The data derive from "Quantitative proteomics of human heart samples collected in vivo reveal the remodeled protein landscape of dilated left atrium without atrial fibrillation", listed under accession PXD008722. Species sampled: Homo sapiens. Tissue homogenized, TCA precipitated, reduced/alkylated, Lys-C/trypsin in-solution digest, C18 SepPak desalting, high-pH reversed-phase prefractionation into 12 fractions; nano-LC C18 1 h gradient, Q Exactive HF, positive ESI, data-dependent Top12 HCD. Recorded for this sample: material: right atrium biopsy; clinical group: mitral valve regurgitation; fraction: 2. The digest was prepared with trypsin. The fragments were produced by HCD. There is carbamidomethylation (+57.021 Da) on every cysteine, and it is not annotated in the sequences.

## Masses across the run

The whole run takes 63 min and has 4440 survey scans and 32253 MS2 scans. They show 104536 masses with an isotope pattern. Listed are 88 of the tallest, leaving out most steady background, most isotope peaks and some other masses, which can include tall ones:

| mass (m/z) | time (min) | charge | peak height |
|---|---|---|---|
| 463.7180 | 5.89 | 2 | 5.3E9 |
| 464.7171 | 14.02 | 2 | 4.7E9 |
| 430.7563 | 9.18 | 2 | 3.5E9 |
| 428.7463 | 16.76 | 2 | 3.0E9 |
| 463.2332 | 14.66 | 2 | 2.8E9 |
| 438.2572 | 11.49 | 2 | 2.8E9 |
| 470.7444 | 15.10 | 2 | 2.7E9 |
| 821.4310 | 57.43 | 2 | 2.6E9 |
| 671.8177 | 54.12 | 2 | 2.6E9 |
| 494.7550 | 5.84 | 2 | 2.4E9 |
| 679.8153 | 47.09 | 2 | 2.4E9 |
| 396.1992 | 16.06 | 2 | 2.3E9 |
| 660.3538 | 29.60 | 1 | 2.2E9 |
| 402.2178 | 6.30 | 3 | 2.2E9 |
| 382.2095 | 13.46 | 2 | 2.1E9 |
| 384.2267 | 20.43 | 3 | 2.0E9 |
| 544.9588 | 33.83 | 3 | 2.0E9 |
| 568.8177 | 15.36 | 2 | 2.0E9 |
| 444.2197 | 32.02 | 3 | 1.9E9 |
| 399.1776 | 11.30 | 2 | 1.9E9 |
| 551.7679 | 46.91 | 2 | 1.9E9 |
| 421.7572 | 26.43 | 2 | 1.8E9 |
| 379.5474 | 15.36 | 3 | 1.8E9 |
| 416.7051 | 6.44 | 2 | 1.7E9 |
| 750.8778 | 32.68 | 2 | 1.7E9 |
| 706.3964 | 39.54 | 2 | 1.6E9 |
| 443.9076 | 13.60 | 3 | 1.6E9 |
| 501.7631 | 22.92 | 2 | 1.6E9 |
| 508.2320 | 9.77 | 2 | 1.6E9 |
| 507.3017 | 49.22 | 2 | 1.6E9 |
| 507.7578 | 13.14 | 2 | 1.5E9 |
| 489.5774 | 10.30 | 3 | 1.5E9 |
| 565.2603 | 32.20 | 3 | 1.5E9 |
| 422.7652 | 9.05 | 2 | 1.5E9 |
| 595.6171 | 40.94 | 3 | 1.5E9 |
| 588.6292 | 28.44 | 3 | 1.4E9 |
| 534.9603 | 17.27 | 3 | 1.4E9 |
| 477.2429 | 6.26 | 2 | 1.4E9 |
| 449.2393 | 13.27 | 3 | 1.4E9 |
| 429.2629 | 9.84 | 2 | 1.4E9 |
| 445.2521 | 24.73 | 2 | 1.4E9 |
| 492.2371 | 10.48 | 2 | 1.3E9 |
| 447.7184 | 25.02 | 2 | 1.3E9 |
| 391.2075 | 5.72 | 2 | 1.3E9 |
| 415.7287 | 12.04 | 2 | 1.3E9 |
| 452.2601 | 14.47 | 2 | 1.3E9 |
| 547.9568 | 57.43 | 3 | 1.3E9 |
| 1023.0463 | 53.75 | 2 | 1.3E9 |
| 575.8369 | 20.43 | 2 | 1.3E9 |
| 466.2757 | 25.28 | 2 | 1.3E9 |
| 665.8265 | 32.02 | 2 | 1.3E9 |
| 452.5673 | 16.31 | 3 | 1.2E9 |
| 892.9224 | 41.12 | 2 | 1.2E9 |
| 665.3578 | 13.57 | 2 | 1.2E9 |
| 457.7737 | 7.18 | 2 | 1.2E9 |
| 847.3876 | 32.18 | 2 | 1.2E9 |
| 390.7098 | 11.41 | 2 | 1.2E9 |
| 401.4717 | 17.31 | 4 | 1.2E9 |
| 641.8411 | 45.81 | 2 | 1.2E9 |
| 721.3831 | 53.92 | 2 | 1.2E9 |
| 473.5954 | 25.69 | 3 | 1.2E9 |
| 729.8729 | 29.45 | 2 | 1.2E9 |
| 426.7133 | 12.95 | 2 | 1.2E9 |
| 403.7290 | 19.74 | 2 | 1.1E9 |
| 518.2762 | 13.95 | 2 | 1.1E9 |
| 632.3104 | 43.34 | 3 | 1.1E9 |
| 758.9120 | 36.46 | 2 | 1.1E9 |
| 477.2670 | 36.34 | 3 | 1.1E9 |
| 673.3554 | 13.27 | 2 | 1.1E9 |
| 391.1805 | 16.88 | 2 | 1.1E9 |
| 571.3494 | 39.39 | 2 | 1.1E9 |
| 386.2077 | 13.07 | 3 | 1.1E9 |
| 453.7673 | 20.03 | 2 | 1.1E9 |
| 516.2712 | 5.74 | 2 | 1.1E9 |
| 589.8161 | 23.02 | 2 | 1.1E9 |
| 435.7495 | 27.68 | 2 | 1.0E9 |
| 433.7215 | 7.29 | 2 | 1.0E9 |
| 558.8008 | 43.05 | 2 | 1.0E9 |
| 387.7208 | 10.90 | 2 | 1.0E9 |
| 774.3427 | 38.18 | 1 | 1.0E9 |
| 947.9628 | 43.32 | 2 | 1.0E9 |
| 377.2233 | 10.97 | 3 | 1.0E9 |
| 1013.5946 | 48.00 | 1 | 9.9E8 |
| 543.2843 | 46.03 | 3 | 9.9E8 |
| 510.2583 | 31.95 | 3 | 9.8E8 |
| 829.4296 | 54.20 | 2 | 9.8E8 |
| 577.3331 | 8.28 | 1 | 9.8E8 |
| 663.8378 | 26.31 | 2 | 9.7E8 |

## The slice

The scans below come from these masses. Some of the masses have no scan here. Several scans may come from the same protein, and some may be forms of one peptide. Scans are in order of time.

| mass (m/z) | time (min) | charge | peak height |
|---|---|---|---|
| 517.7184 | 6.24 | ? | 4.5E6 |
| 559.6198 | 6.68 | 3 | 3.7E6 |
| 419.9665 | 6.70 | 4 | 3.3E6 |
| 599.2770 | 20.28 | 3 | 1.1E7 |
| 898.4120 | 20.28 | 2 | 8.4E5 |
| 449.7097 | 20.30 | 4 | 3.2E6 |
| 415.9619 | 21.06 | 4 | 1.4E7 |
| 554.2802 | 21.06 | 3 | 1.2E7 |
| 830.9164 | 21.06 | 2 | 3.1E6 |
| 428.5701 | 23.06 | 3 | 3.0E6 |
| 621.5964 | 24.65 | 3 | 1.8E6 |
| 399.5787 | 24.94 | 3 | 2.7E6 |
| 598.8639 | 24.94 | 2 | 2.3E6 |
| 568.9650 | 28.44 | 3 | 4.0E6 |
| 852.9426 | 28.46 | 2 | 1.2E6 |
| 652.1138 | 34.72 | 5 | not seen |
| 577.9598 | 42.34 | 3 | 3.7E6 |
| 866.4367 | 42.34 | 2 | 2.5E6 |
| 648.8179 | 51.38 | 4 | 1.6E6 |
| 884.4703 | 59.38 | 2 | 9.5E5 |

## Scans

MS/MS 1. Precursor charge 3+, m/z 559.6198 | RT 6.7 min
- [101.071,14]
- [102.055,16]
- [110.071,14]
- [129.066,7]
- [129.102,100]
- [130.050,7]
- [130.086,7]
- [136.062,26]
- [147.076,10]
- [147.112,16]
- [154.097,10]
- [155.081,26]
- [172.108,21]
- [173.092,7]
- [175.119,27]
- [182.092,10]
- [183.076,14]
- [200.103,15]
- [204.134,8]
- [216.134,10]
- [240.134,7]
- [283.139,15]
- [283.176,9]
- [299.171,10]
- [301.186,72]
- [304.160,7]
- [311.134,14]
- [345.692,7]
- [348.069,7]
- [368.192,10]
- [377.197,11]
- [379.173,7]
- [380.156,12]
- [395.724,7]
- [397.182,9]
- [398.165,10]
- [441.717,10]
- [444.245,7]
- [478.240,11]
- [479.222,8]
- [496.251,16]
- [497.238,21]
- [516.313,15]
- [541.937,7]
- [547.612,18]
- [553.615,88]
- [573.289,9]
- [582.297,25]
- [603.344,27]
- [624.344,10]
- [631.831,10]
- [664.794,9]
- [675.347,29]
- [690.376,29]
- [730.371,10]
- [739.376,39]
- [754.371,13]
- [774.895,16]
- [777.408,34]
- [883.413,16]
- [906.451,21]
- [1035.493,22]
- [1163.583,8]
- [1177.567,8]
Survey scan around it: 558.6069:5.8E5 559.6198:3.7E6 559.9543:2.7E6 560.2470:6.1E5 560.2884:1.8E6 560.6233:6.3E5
Match: QAGASVKEESSSSKPGK, 0.99
Protein: WASH complex subunit 2A (WASHC2A, Q641Q2) (or a close relative)
Interpreted peaks: 147.112 (y1), 204.134 (y2), 301.186 (y3), 516.313 (y5), 603.344 (y6), 690.376 (y7), 345.692 (y7(2+)), 777.408 (y8), 906.451 (y9), 1035.493 (y10), 1163.583 (y11), 582.297 (y11(2+)), 631.831 (y12(2+)), 675.347 (y13(2+)), 739.376 (y15(2+)), 774.895 (y16(2+)), 200.103 (b2), 129.102 (y1-H2O), 130.086 (y1-NH3), 283.176 (y3-H2O), 573.289 (y11-H2O(2+)), 730.371 (y15-H2O(2+)), 182.092 (b2-H2O), 183.076 (b2-NH3), 311.134 (b4-NH3), 397.182 (b5-H2O), 398.165 (b5-NH3), 496.251 (b6-H2O), 497.238 (b6-NH3), 624.344 (b7-H2O), 754.371 (b8-NH3), 377.197 (b8-H2O(2+)), 883.413 (b9-NH3), 441.717 (b9-H2O(2+)), 101.071 (a1), 172.108 (a2), 553.615 (precursor-H2O(3+)), 129.066 (int. AG), 155.081 (int. PG), 216.134 (int. SK), 444.245 (int. SVKE), 102.055 (immonium E)

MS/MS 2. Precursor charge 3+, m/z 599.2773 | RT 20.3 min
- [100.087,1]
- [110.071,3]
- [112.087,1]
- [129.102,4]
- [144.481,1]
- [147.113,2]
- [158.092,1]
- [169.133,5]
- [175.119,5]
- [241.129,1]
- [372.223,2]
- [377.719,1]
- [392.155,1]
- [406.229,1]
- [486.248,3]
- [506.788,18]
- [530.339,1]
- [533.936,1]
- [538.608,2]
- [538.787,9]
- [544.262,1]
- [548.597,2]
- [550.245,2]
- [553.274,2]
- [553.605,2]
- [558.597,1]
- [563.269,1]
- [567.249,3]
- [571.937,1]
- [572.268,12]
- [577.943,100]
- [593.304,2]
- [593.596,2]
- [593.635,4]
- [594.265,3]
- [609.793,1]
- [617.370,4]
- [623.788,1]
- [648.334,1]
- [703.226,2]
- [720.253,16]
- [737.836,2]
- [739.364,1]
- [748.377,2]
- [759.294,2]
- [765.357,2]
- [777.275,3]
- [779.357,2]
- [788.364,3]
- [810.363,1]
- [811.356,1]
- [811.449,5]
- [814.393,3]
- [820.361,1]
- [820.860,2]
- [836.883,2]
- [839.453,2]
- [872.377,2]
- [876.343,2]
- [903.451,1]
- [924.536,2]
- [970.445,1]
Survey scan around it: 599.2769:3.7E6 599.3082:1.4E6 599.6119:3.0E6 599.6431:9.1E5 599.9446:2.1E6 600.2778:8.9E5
Match: RCCQDGVTRLPMM[Oxidation]R, 0.85; alternatively RCCQDGVTRLPM[Oxidation]MR, 0.10
Same sequence; the site is what is uncertain.
Protein: Complement C4-B (C4B, P0C0L5) (or a close relative)
Interpreted peaks, assuming the first: 175.119 (y1), 550.245 (y4), 538.787 (y9(2+)), 820.361 (y13(2+)), 720.253 (b5), 777.275 (b6), 876.343 (b7), 567.249 (b9(2+)), 623.788 (b10(2+)), 737.836 (b12(2+)), 811.356 (b13(2+)), 158.092 (y1-NH3), 486.248 (y4-CH4SO), 903.451 (y7-NH3), 506.788 (y9-CH4SO(2+)), 788.364 (y13-CH4SO(2+)), 703.226 (b5-NH3), 577.943 (precursor-CH4SO(3+)), 593.596 (precursor-NH3(3+)), 112.087 (immonium R-NH3), 820.860 (y13(2+) iso1)

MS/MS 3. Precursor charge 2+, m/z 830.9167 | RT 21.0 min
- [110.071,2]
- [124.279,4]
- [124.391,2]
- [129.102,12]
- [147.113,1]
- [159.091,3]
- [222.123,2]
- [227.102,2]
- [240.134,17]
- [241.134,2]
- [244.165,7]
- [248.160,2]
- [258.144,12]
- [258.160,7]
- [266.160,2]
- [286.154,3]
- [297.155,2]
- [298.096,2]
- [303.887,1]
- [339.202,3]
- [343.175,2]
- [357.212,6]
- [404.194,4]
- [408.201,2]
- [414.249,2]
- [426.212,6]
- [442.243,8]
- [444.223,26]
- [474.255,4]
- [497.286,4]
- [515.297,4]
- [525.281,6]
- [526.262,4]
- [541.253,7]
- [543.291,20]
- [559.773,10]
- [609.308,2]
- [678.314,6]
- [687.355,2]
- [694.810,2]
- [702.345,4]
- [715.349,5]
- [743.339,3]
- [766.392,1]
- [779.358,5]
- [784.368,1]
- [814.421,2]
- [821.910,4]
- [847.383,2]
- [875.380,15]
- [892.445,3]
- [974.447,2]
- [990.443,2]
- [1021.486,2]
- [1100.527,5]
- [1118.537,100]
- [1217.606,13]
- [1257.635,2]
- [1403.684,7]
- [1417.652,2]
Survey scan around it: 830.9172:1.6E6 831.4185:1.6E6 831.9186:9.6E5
Match: EKWVPEITHHCPK, 0.99
Protein: Cell division control protein 42 homolog (CDC42, P60953)
Interpreted peaks: 147.113 (y1), 244.165 (y2), 404.194 (y3), 541.253 (y4), 678.314 (y5), 779.358 (y6), 892.445 (y7), 1021.486 (y8), 1118.537 (y9), 559.773 (y9(2+)), 1217.606 (y10), 609.308 (y10(2+)), 1403.684 (y11), 702.345 (y11(2+)), 766.392 (y12(2+)), 258.144 (b2), 444.223 (b3), 543.291 (b4), 1257.635 (b10), 1417.652 (b11), 129.102 (y1-H2O), 1100.527 (y9-H2O), 240.134 (b2-H2O), 426.212 (b3-H2O), 525.281 (b4-H2O), 526.262 (b4-NH3), 515.297 (a4), 821.910 (precursor-H2O(2+)), 227.102 (int. PE), 258.160 (int. WV-CO), 286.154 (int. WV), 298.096 (int. HC), 414.249 (int. KWV), 715.349 (int. PEITHH), 110.071 (immonium H), 159.091 (immonium W)

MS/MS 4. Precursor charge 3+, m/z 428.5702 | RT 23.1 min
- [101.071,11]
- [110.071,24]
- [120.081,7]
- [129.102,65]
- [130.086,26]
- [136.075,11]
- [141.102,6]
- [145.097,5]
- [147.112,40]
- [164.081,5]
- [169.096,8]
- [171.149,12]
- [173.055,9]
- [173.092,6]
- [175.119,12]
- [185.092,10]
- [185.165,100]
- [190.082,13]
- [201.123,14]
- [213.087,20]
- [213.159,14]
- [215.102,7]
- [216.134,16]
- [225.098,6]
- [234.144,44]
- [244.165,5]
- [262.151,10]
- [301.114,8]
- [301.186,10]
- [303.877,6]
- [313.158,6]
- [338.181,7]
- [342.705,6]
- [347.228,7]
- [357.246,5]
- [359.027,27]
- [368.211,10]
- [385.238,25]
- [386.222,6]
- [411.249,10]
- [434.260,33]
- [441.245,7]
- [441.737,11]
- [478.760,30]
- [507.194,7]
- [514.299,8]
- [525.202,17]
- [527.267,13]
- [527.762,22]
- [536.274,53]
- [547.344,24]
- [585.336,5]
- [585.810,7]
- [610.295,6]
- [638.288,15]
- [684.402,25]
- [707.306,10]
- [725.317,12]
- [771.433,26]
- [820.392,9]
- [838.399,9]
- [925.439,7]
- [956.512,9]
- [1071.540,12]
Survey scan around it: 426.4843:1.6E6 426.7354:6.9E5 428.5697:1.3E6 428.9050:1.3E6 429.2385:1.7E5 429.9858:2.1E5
Match: LVN[Deamidated]GQSHISLSK, 0.99
Protein: Complement C4-B (C4B, P0C0L5) (or a close relative)
Interpreted peaks: 147.112 (y1), 234.144 (y2), 347.228 (y3), 434.260 (y4), 547.344 (y5), 684.402 (y6), 342.705 (y6(2+)), 771.433 (y7), 386.222 (y7(2+)), 956.512 (y9), 478.760 (y9(2+)), 1071.540 (y10), 536.274 (y10(2+)), 585.810 (y11(2+)), 213.159 (b2), 129.102 (y1-H2O), 130.086 (y1-NH3), 216.134 (y2-H2O), 441.245 (y8-H2O(2+)), 441.737 (y8-NH3(2+)), 527.267 (y10-H2O(2+)), 527.762 (y10-NH3(2+)), 185.165 (a2), 173.055 (int. N[Deamidated]G), 201.123 (int. IS), 215.102 (int. VN[Deamidated]), 225.098 (int. SH), 301.114 (int. N[Deamidated]GQ), 338.181 (int. SHI), 101.071 (immonium Q), 110.071 (immonium H)

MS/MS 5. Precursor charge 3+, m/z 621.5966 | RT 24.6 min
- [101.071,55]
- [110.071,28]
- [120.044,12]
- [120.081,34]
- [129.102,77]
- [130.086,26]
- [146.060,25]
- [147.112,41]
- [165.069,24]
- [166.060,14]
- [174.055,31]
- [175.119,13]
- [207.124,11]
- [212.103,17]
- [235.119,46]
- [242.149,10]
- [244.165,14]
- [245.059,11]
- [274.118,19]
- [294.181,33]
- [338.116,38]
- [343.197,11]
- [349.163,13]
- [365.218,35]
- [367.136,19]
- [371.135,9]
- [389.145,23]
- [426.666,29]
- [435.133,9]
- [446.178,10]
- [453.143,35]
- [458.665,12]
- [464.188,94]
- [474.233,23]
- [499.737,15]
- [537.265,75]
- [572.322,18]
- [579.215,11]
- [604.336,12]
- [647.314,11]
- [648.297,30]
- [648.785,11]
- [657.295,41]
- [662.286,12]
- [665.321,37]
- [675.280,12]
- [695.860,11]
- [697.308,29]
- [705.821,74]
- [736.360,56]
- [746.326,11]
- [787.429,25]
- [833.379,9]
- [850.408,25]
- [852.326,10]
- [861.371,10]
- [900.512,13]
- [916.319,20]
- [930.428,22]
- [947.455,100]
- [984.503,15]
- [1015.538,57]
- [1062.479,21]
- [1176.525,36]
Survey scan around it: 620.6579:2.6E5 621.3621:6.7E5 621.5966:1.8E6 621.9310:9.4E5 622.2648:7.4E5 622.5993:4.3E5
Match: M[Oxidation]W[Trp->Kynurenin]DPHNDPNAQGDAFK, 0.90
Protein: U1 small nuclear ribonucleoprotein 70 kDa (SNRNP70, P08621)
Interpreted peaks: 147.112 (y1), 294.181 (y2), 365.218 (y3), 537.265 (y5), 665.321 (y6), 736.360 (y7), 850.408 (y8), 947.455 (y9), 474.233 (y9(2+)), 1062.479 (y10), 1176.525 (y11), 657.295 (y12(2+)), 705.821 (y13(2+)), 338.116 (b2), 453.143 (b3), 916.319 (b7), 458.665 (b7(2+)), 129.102 (y1-H2O), 130.086 (y1-NH3), 647.314 (y6-H2O), 648.297 (y6-NH3), 833.379 (y8-NH3), 930.428 (y9-NH3), 648.785 (y12-NH3(2+)), 697.308 (y13-NH3(2+)), 274.118 (b2-CH4SO), 389.145 (b3-CH4SO), 435.133 (b3-H2O), 852.326 (b7-CH4SO), 207.124 (int. PH-CO), 212.103 (int. PN), 235.119 (int. PH), 349.163 (int. PHN), 367.136 (int. HND), 464.188 (int. DPHN), 675.280 (int. PHNDPN), 101.071 (immonium Q), 110.071 (immonium H), 120.081 (immonium F)

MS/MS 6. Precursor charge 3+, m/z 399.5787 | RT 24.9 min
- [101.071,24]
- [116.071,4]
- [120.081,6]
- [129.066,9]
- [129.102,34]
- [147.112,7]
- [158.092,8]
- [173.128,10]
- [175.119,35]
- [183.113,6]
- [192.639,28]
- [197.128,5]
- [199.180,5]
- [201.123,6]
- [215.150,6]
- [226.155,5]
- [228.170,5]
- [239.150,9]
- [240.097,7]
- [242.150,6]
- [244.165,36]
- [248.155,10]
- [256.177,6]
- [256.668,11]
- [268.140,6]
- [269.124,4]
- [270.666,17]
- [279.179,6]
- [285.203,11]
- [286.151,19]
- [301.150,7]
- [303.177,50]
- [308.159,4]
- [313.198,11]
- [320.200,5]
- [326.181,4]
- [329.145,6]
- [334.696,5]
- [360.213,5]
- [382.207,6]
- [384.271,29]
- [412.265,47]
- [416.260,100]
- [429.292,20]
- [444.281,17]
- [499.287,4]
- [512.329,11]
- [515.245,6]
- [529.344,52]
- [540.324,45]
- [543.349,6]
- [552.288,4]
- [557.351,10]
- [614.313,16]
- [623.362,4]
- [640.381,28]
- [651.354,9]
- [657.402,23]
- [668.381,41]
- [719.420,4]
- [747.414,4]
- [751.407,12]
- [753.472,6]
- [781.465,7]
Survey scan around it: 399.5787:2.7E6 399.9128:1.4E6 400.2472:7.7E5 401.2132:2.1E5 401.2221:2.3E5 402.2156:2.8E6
Match: VRGVQQLIQR, 0.99
Protein: Xaa-Pro aminopeptidase 3 (XPNPEP3, Q9NQH7)
Interpreted peaks: 175.119 (y1), 303.177 (y2), 416.260 (y3), 529.344 (y4), 657.402 (y5), 256.177 (b2), 313.198 (b3), 412.265 (b4), 540.324 (b5), 270.666 (b5(2+)), 668.381 (b6), 334.696 (b6(2+)), 781.465 (b7), 158.092 (y1-NH3), 286.151 (y2-NH3), 640.381 (y5-NH3), 239.150 (b2-NH3), 120.081 (b2-NH3(2+)), 651.354 (b6-NH3), 326.181 (b6-NH3(2+)), 285.203 (a3), 384.271 (a4), 512.329 (a5), 753.472 (a7), 242.150 (int. QL), 101.071 (immonium Q)

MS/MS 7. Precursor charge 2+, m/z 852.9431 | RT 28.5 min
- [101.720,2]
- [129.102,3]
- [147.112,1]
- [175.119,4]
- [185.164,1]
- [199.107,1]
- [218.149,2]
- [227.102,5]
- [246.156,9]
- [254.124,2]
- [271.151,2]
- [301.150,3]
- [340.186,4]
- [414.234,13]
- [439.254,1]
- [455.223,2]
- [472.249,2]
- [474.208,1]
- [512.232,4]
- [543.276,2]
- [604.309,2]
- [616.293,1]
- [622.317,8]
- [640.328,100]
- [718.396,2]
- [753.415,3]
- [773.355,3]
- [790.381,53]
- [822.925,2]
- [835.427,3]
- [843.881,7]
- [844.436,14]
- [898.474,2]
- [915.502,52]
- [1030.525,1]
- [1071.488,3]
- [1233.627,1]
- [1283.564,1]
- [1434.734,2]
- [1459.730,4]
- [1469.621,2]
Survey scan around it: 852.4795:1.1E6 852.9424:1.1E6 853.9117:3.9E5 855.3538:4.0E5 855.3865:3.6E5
Match: NRGYLADPAKFPEAR, 0.99
Protein: Large ribosomal subunit protein uL15m (MRPL15, Q9P015)
Interpreted peaks: 175.119 (y1), 246.156 (y2), 472.249 (y4), 915.502 (y8), 1030.525 (y9), 1434.734 (y13), 271.151 (b2), 790.381 (b7), 1233.627 (b11), 1459.730 (b13), 455.223 (y4-NH3), 898.474 (y8-NH3), 254.124 (b2-NH3), 474.208 (b4-NH3), 773.355 (b7-NH3), 844.436 (precursor-NH3(2+)), 199.107 (int. PE-CO), 227.102 (int. PE)

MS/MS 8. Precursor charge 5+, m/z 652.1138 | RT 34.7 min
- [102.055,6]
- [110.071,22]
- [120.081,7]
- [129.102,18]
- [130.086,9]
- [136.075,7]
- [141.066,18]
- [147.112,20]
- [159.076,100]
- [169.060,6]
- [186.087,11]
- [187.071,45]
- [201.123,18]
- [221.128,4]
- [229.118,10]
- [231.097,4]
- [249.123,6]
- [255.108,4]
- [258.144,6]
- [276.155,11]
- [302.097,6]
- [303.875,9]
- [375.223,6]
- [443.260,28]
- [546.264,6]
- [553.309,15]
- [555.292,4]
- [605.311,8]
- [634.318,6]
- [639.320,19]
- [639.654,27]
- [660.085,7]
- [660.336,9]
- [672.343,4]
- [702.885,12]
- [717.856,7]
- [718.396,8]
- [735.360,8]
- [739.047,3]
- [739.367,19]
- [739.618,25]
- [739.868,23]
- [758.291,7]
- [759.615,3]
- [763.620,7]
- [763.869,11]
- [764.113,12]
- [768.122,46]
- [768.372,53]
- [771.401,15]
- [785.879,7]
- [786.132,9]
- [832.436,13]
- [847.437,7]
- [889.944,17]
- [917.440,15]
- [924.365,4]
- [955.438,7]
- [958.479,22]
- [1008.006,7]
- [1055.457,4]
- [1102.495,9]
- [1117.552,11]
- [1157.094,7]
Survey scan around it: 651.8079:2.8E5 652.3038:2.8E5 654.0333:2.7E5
Match: DADSTEHSTPSLVHDFRPSSNKELTEVEK with an M+1 precursor, 0.99
Protein: Kinesin-like protein KIF13A (KIF13A, Q9H1H9)
Interpreted peaks: 147.112 (y1), 276.155 (y2), 375.223 (y3), 605.311 (y5), 718.396 (y6), 847.437 (y7), 832.436 (y14(2+)), 555.292 (y14(3+)), 889.944 (y15(2+)), 958.479 (y16(2+)), 639.320 (y16(3+)), 1008.006 (y17(2+)), 672.343 (y17(3+)), 739.047 (y19(3+)), 771.401 (y20(3+)), 187.071 (b2), 302.097 (b3), 129.102 (y1-H2O), 130.086 (y1-NH3), 258.144 (y2-H2O), 169.060 (b2-H2O), 159.076 (a2), 201.123 (int. SL), 229.118 (int. EV), 231.097 (int. TE), 102.055 (immonium E), 110.071 (immonium H), 120.081 (immonium F), 639.654 (y16(3+) iso1)

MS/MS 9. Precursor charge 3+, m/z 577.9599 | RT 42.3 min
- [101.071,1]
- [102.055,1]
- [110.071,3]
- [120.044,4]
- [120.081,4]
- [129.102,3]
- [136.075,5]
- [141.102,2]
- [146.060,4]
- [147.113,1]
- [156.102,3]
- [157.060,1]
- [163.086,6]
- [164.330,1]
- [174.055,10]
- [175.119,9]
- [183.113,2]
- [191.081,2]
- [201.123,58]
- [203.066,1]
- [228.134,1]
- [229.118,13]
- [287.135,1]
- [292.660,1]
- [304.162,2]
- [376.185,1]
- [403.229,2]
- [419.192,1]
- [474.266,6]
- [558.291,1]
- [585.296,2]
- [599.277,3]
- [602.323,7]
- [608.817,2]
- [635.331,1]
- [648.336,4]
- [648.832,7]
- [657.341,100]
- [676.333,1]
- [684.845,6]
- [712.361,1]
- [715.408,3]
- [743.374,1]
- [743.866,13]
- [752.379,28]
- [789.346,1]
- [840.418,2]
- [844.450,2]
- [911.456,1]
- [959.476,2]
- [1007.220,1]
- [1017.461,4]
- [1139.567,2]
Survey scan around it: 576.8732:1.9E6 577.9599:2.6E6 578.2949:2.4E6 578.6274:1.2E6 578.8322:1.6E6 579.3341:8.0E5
Match: DIW[Trp->Kynurenin]PTRDEIQAVER, 0.90
Protein: Cytoplasmic aconitate hydratase (ACO1, P21399)
Interpreted peaks: 175.119 (y1), 304.162 (y2), 403.229 (y3), 474.266 (y4), 602.323 (y5), 715.408 (y6), 844.450 (y7), 959.476 (y8), 558.291 (y9(2+)), 608.817 (y10(2+)), 657.341 (y11(2+)), 752.379 (y12(2+)), 229.118 (b2), 419.192 (b3), 1017.461 (b8), 287.135 (y2-NH3), 585.296 (y5-NH3), 292.660 (y5-H2O(2+)), 648.336 (y11-H2O(2+)), 648.832 (y11-NH3(2+)), 743.374 (y12-H2O(2+)), 743.866 (y12-NH3(2+)), 599.277 (b5-H2O), 201.123 (a2), 712.361 (int. PTRDEI), 101.071 (immonium Q), 102.055 (immonium E)

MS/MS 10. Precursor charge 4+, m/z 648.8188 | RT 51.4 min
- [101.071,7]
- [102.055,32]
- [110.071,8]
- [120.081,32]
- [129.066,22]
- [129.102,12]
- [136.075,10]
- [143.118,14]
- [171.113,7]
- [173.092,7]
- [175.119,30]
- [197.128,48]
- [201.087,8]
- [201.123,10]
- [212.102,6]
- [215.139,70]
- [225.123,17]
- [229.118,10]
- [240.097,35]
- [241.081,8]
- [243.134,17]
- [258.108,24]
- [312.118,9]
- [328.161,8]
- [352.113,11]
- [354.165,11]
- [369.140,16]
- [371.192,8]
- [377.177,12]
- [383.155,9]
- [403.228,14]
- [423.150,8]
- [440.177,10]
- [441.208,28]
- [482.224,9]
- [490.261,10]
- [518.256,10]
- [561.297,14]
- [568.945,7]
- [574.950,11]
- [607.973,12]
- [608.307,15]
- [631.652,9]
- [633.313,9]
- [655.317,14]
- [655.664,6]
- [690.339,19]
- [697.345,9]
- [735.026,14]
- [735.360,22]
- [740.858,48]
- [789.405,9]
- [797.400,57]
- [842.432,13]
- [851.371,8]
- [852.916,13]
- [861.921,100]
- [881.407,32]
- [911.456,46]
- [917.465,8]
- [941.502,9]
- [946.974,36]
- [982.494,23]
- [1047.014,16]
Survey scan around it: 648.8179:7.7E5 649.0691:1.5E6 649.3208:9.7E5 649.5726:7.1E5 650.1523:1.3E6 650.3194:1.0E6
Match: EIEQEAAVELSQLRDPQ[Deamidated]HDLDR, 0.98
Protein: Cytochrome b-c1 complex subunit Rieske, mitochondrial (UQCRFS1, P47985)
Interpreted peaks: 175.119 (y1), 403.228 (y3), 518.256 (y4), 655.317 (y5), 328.161 (y5(2+)), 881.407 (y7), 441.208 (y7(2+)), 633.313 (y10(2+)), 697.345 (y11(2+)), 740.858 (y12(2+)), 797.400 (y13(2+)), 861.921 (y14(2+)), 574.950 (y14(3+)), 911.456 (y15(2+)), 607.973 (y15(3+)), 946.974 (y16(2+)), 631.652 (y16(3+)), 982.494 (y17(2+)), 1047.014 (y18(2+)), 243.134 (b2), 852.916 (y14-H2O(2+)), 225.123 (b2-H2O), 354.165 (b3-H2O), 482.224 (b4-H2O), 102.055 (a1), 215.139 (a2), 143.118 (int. AV-CO), 171.113 (int. AV), 173.092 (int. EA-CO), 201.087 (int. EA), 201.123 (int. LS), 229.118 (int. VE), 240.097 (int. EQ-H2O), 258.108 (int. EQ), 371.192 (int. IEQ), 101.071 (immonium Q), 110.071 (immonium H), 608.307 (y15(3+) iso1)

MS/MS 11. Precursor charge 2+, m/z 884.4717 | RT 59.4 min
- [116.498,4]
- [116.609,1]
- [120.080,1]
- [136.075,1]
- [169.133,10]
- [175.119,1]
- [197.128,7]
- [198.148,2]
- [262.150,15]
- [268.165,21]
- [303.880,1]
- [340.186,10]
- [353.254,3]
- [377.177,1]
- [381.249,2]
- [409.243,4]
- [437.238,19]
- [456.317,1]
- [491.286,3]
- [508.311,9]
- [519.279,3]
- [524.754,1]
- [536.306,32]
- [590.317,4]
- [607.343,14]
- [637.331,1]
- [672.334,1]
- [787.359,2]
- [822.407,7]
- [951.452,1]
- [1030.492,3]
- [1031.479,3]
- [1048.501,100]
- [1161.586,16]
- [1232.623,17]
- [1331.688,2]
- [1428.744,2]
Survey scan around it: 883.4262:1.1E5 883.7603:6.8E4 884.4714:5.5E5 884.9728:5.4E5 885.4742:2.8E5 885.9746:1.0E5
Match: none found

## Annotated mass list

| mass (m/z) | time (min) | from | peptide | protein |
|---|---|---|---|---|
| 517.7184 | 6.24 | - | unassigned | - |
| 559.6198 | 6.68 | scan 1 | QAGASVKEESSSSKPGK | WASHC2A (or a close relative) |
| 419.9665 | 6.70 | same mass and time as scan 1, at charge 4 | QAGASVKEESSSSKPGK | WASHC2A (or a close relative) |
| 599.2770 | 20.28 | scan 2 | RCCQDGVTRLPMM[Oxidation]R (site uncertain) | C4B (or a close relative) |
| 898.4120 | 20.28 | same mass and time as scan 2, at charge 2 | RCCQDGVTRLPMM[Oxidation]R (site uncertain) | C4B (or a close relative) |
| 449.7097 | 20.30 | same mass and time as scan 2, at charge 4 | RCCQDGVTRLPMM[Oxidation]R (site uncertain) | C4B (or a close relative) |
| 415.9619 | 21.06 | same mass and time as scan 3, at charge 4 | EKWVPEITHHCPK | CDC42 |
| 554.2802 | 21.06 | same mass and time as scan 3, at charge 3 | EKWVPEITHHCPK | CDC42 |
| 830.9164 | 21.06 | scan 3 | EKWVPEITHHCPK | CDC42 |
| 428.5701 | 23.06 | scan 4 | LVN[Deamidated]GQSHISLSK | C4B (or a close relative) |
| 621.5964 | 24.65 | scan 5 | M[Oxidation]W[Trp->Kynurenin]DPHNDPNAQGDAFK | SNRNP70 |
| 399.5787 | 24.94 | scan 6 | VRGVQQLIQR | XPNPEP3 |
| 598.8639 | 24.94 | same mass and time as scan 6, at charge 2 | VRGVQQLIQR | XPNPEP3 |
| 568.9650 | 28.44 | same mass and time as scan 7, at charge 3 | NRGYLADPAKFPEAR | MRPL15 |
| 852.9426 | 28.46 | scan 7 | NRGYLADPAKFPEAR | MRPL15 |
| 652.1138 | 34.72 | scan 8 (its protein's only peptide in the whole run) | DADSTEHSTPSLVHDFRPSSNKELTEVEK with an M+1 precursor | KIF13A (rests on one peptide) |
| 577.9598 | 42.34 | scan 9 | DIW[Trp->Kynurenin]PTRDEIQAVER | ACO1 |
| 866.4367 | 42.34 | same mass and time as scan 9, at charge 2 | DIW[Trp->Kynurenin]PTRDEIQAVER | ACO1 |
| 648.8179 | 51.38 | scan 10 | EIEQEAAVELSQLRDPQ[Deamidated]HDLDR | UQCRFS1 |
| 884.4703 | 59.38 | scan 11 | unassigned | - |

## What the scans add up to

- Scans 2 and 4: 2 peptides of Complement C4-B (C4B, P0C0L5). These scans cover residues 305-316 and 701-714 of its 1744 residues. Each could also come from a close relative.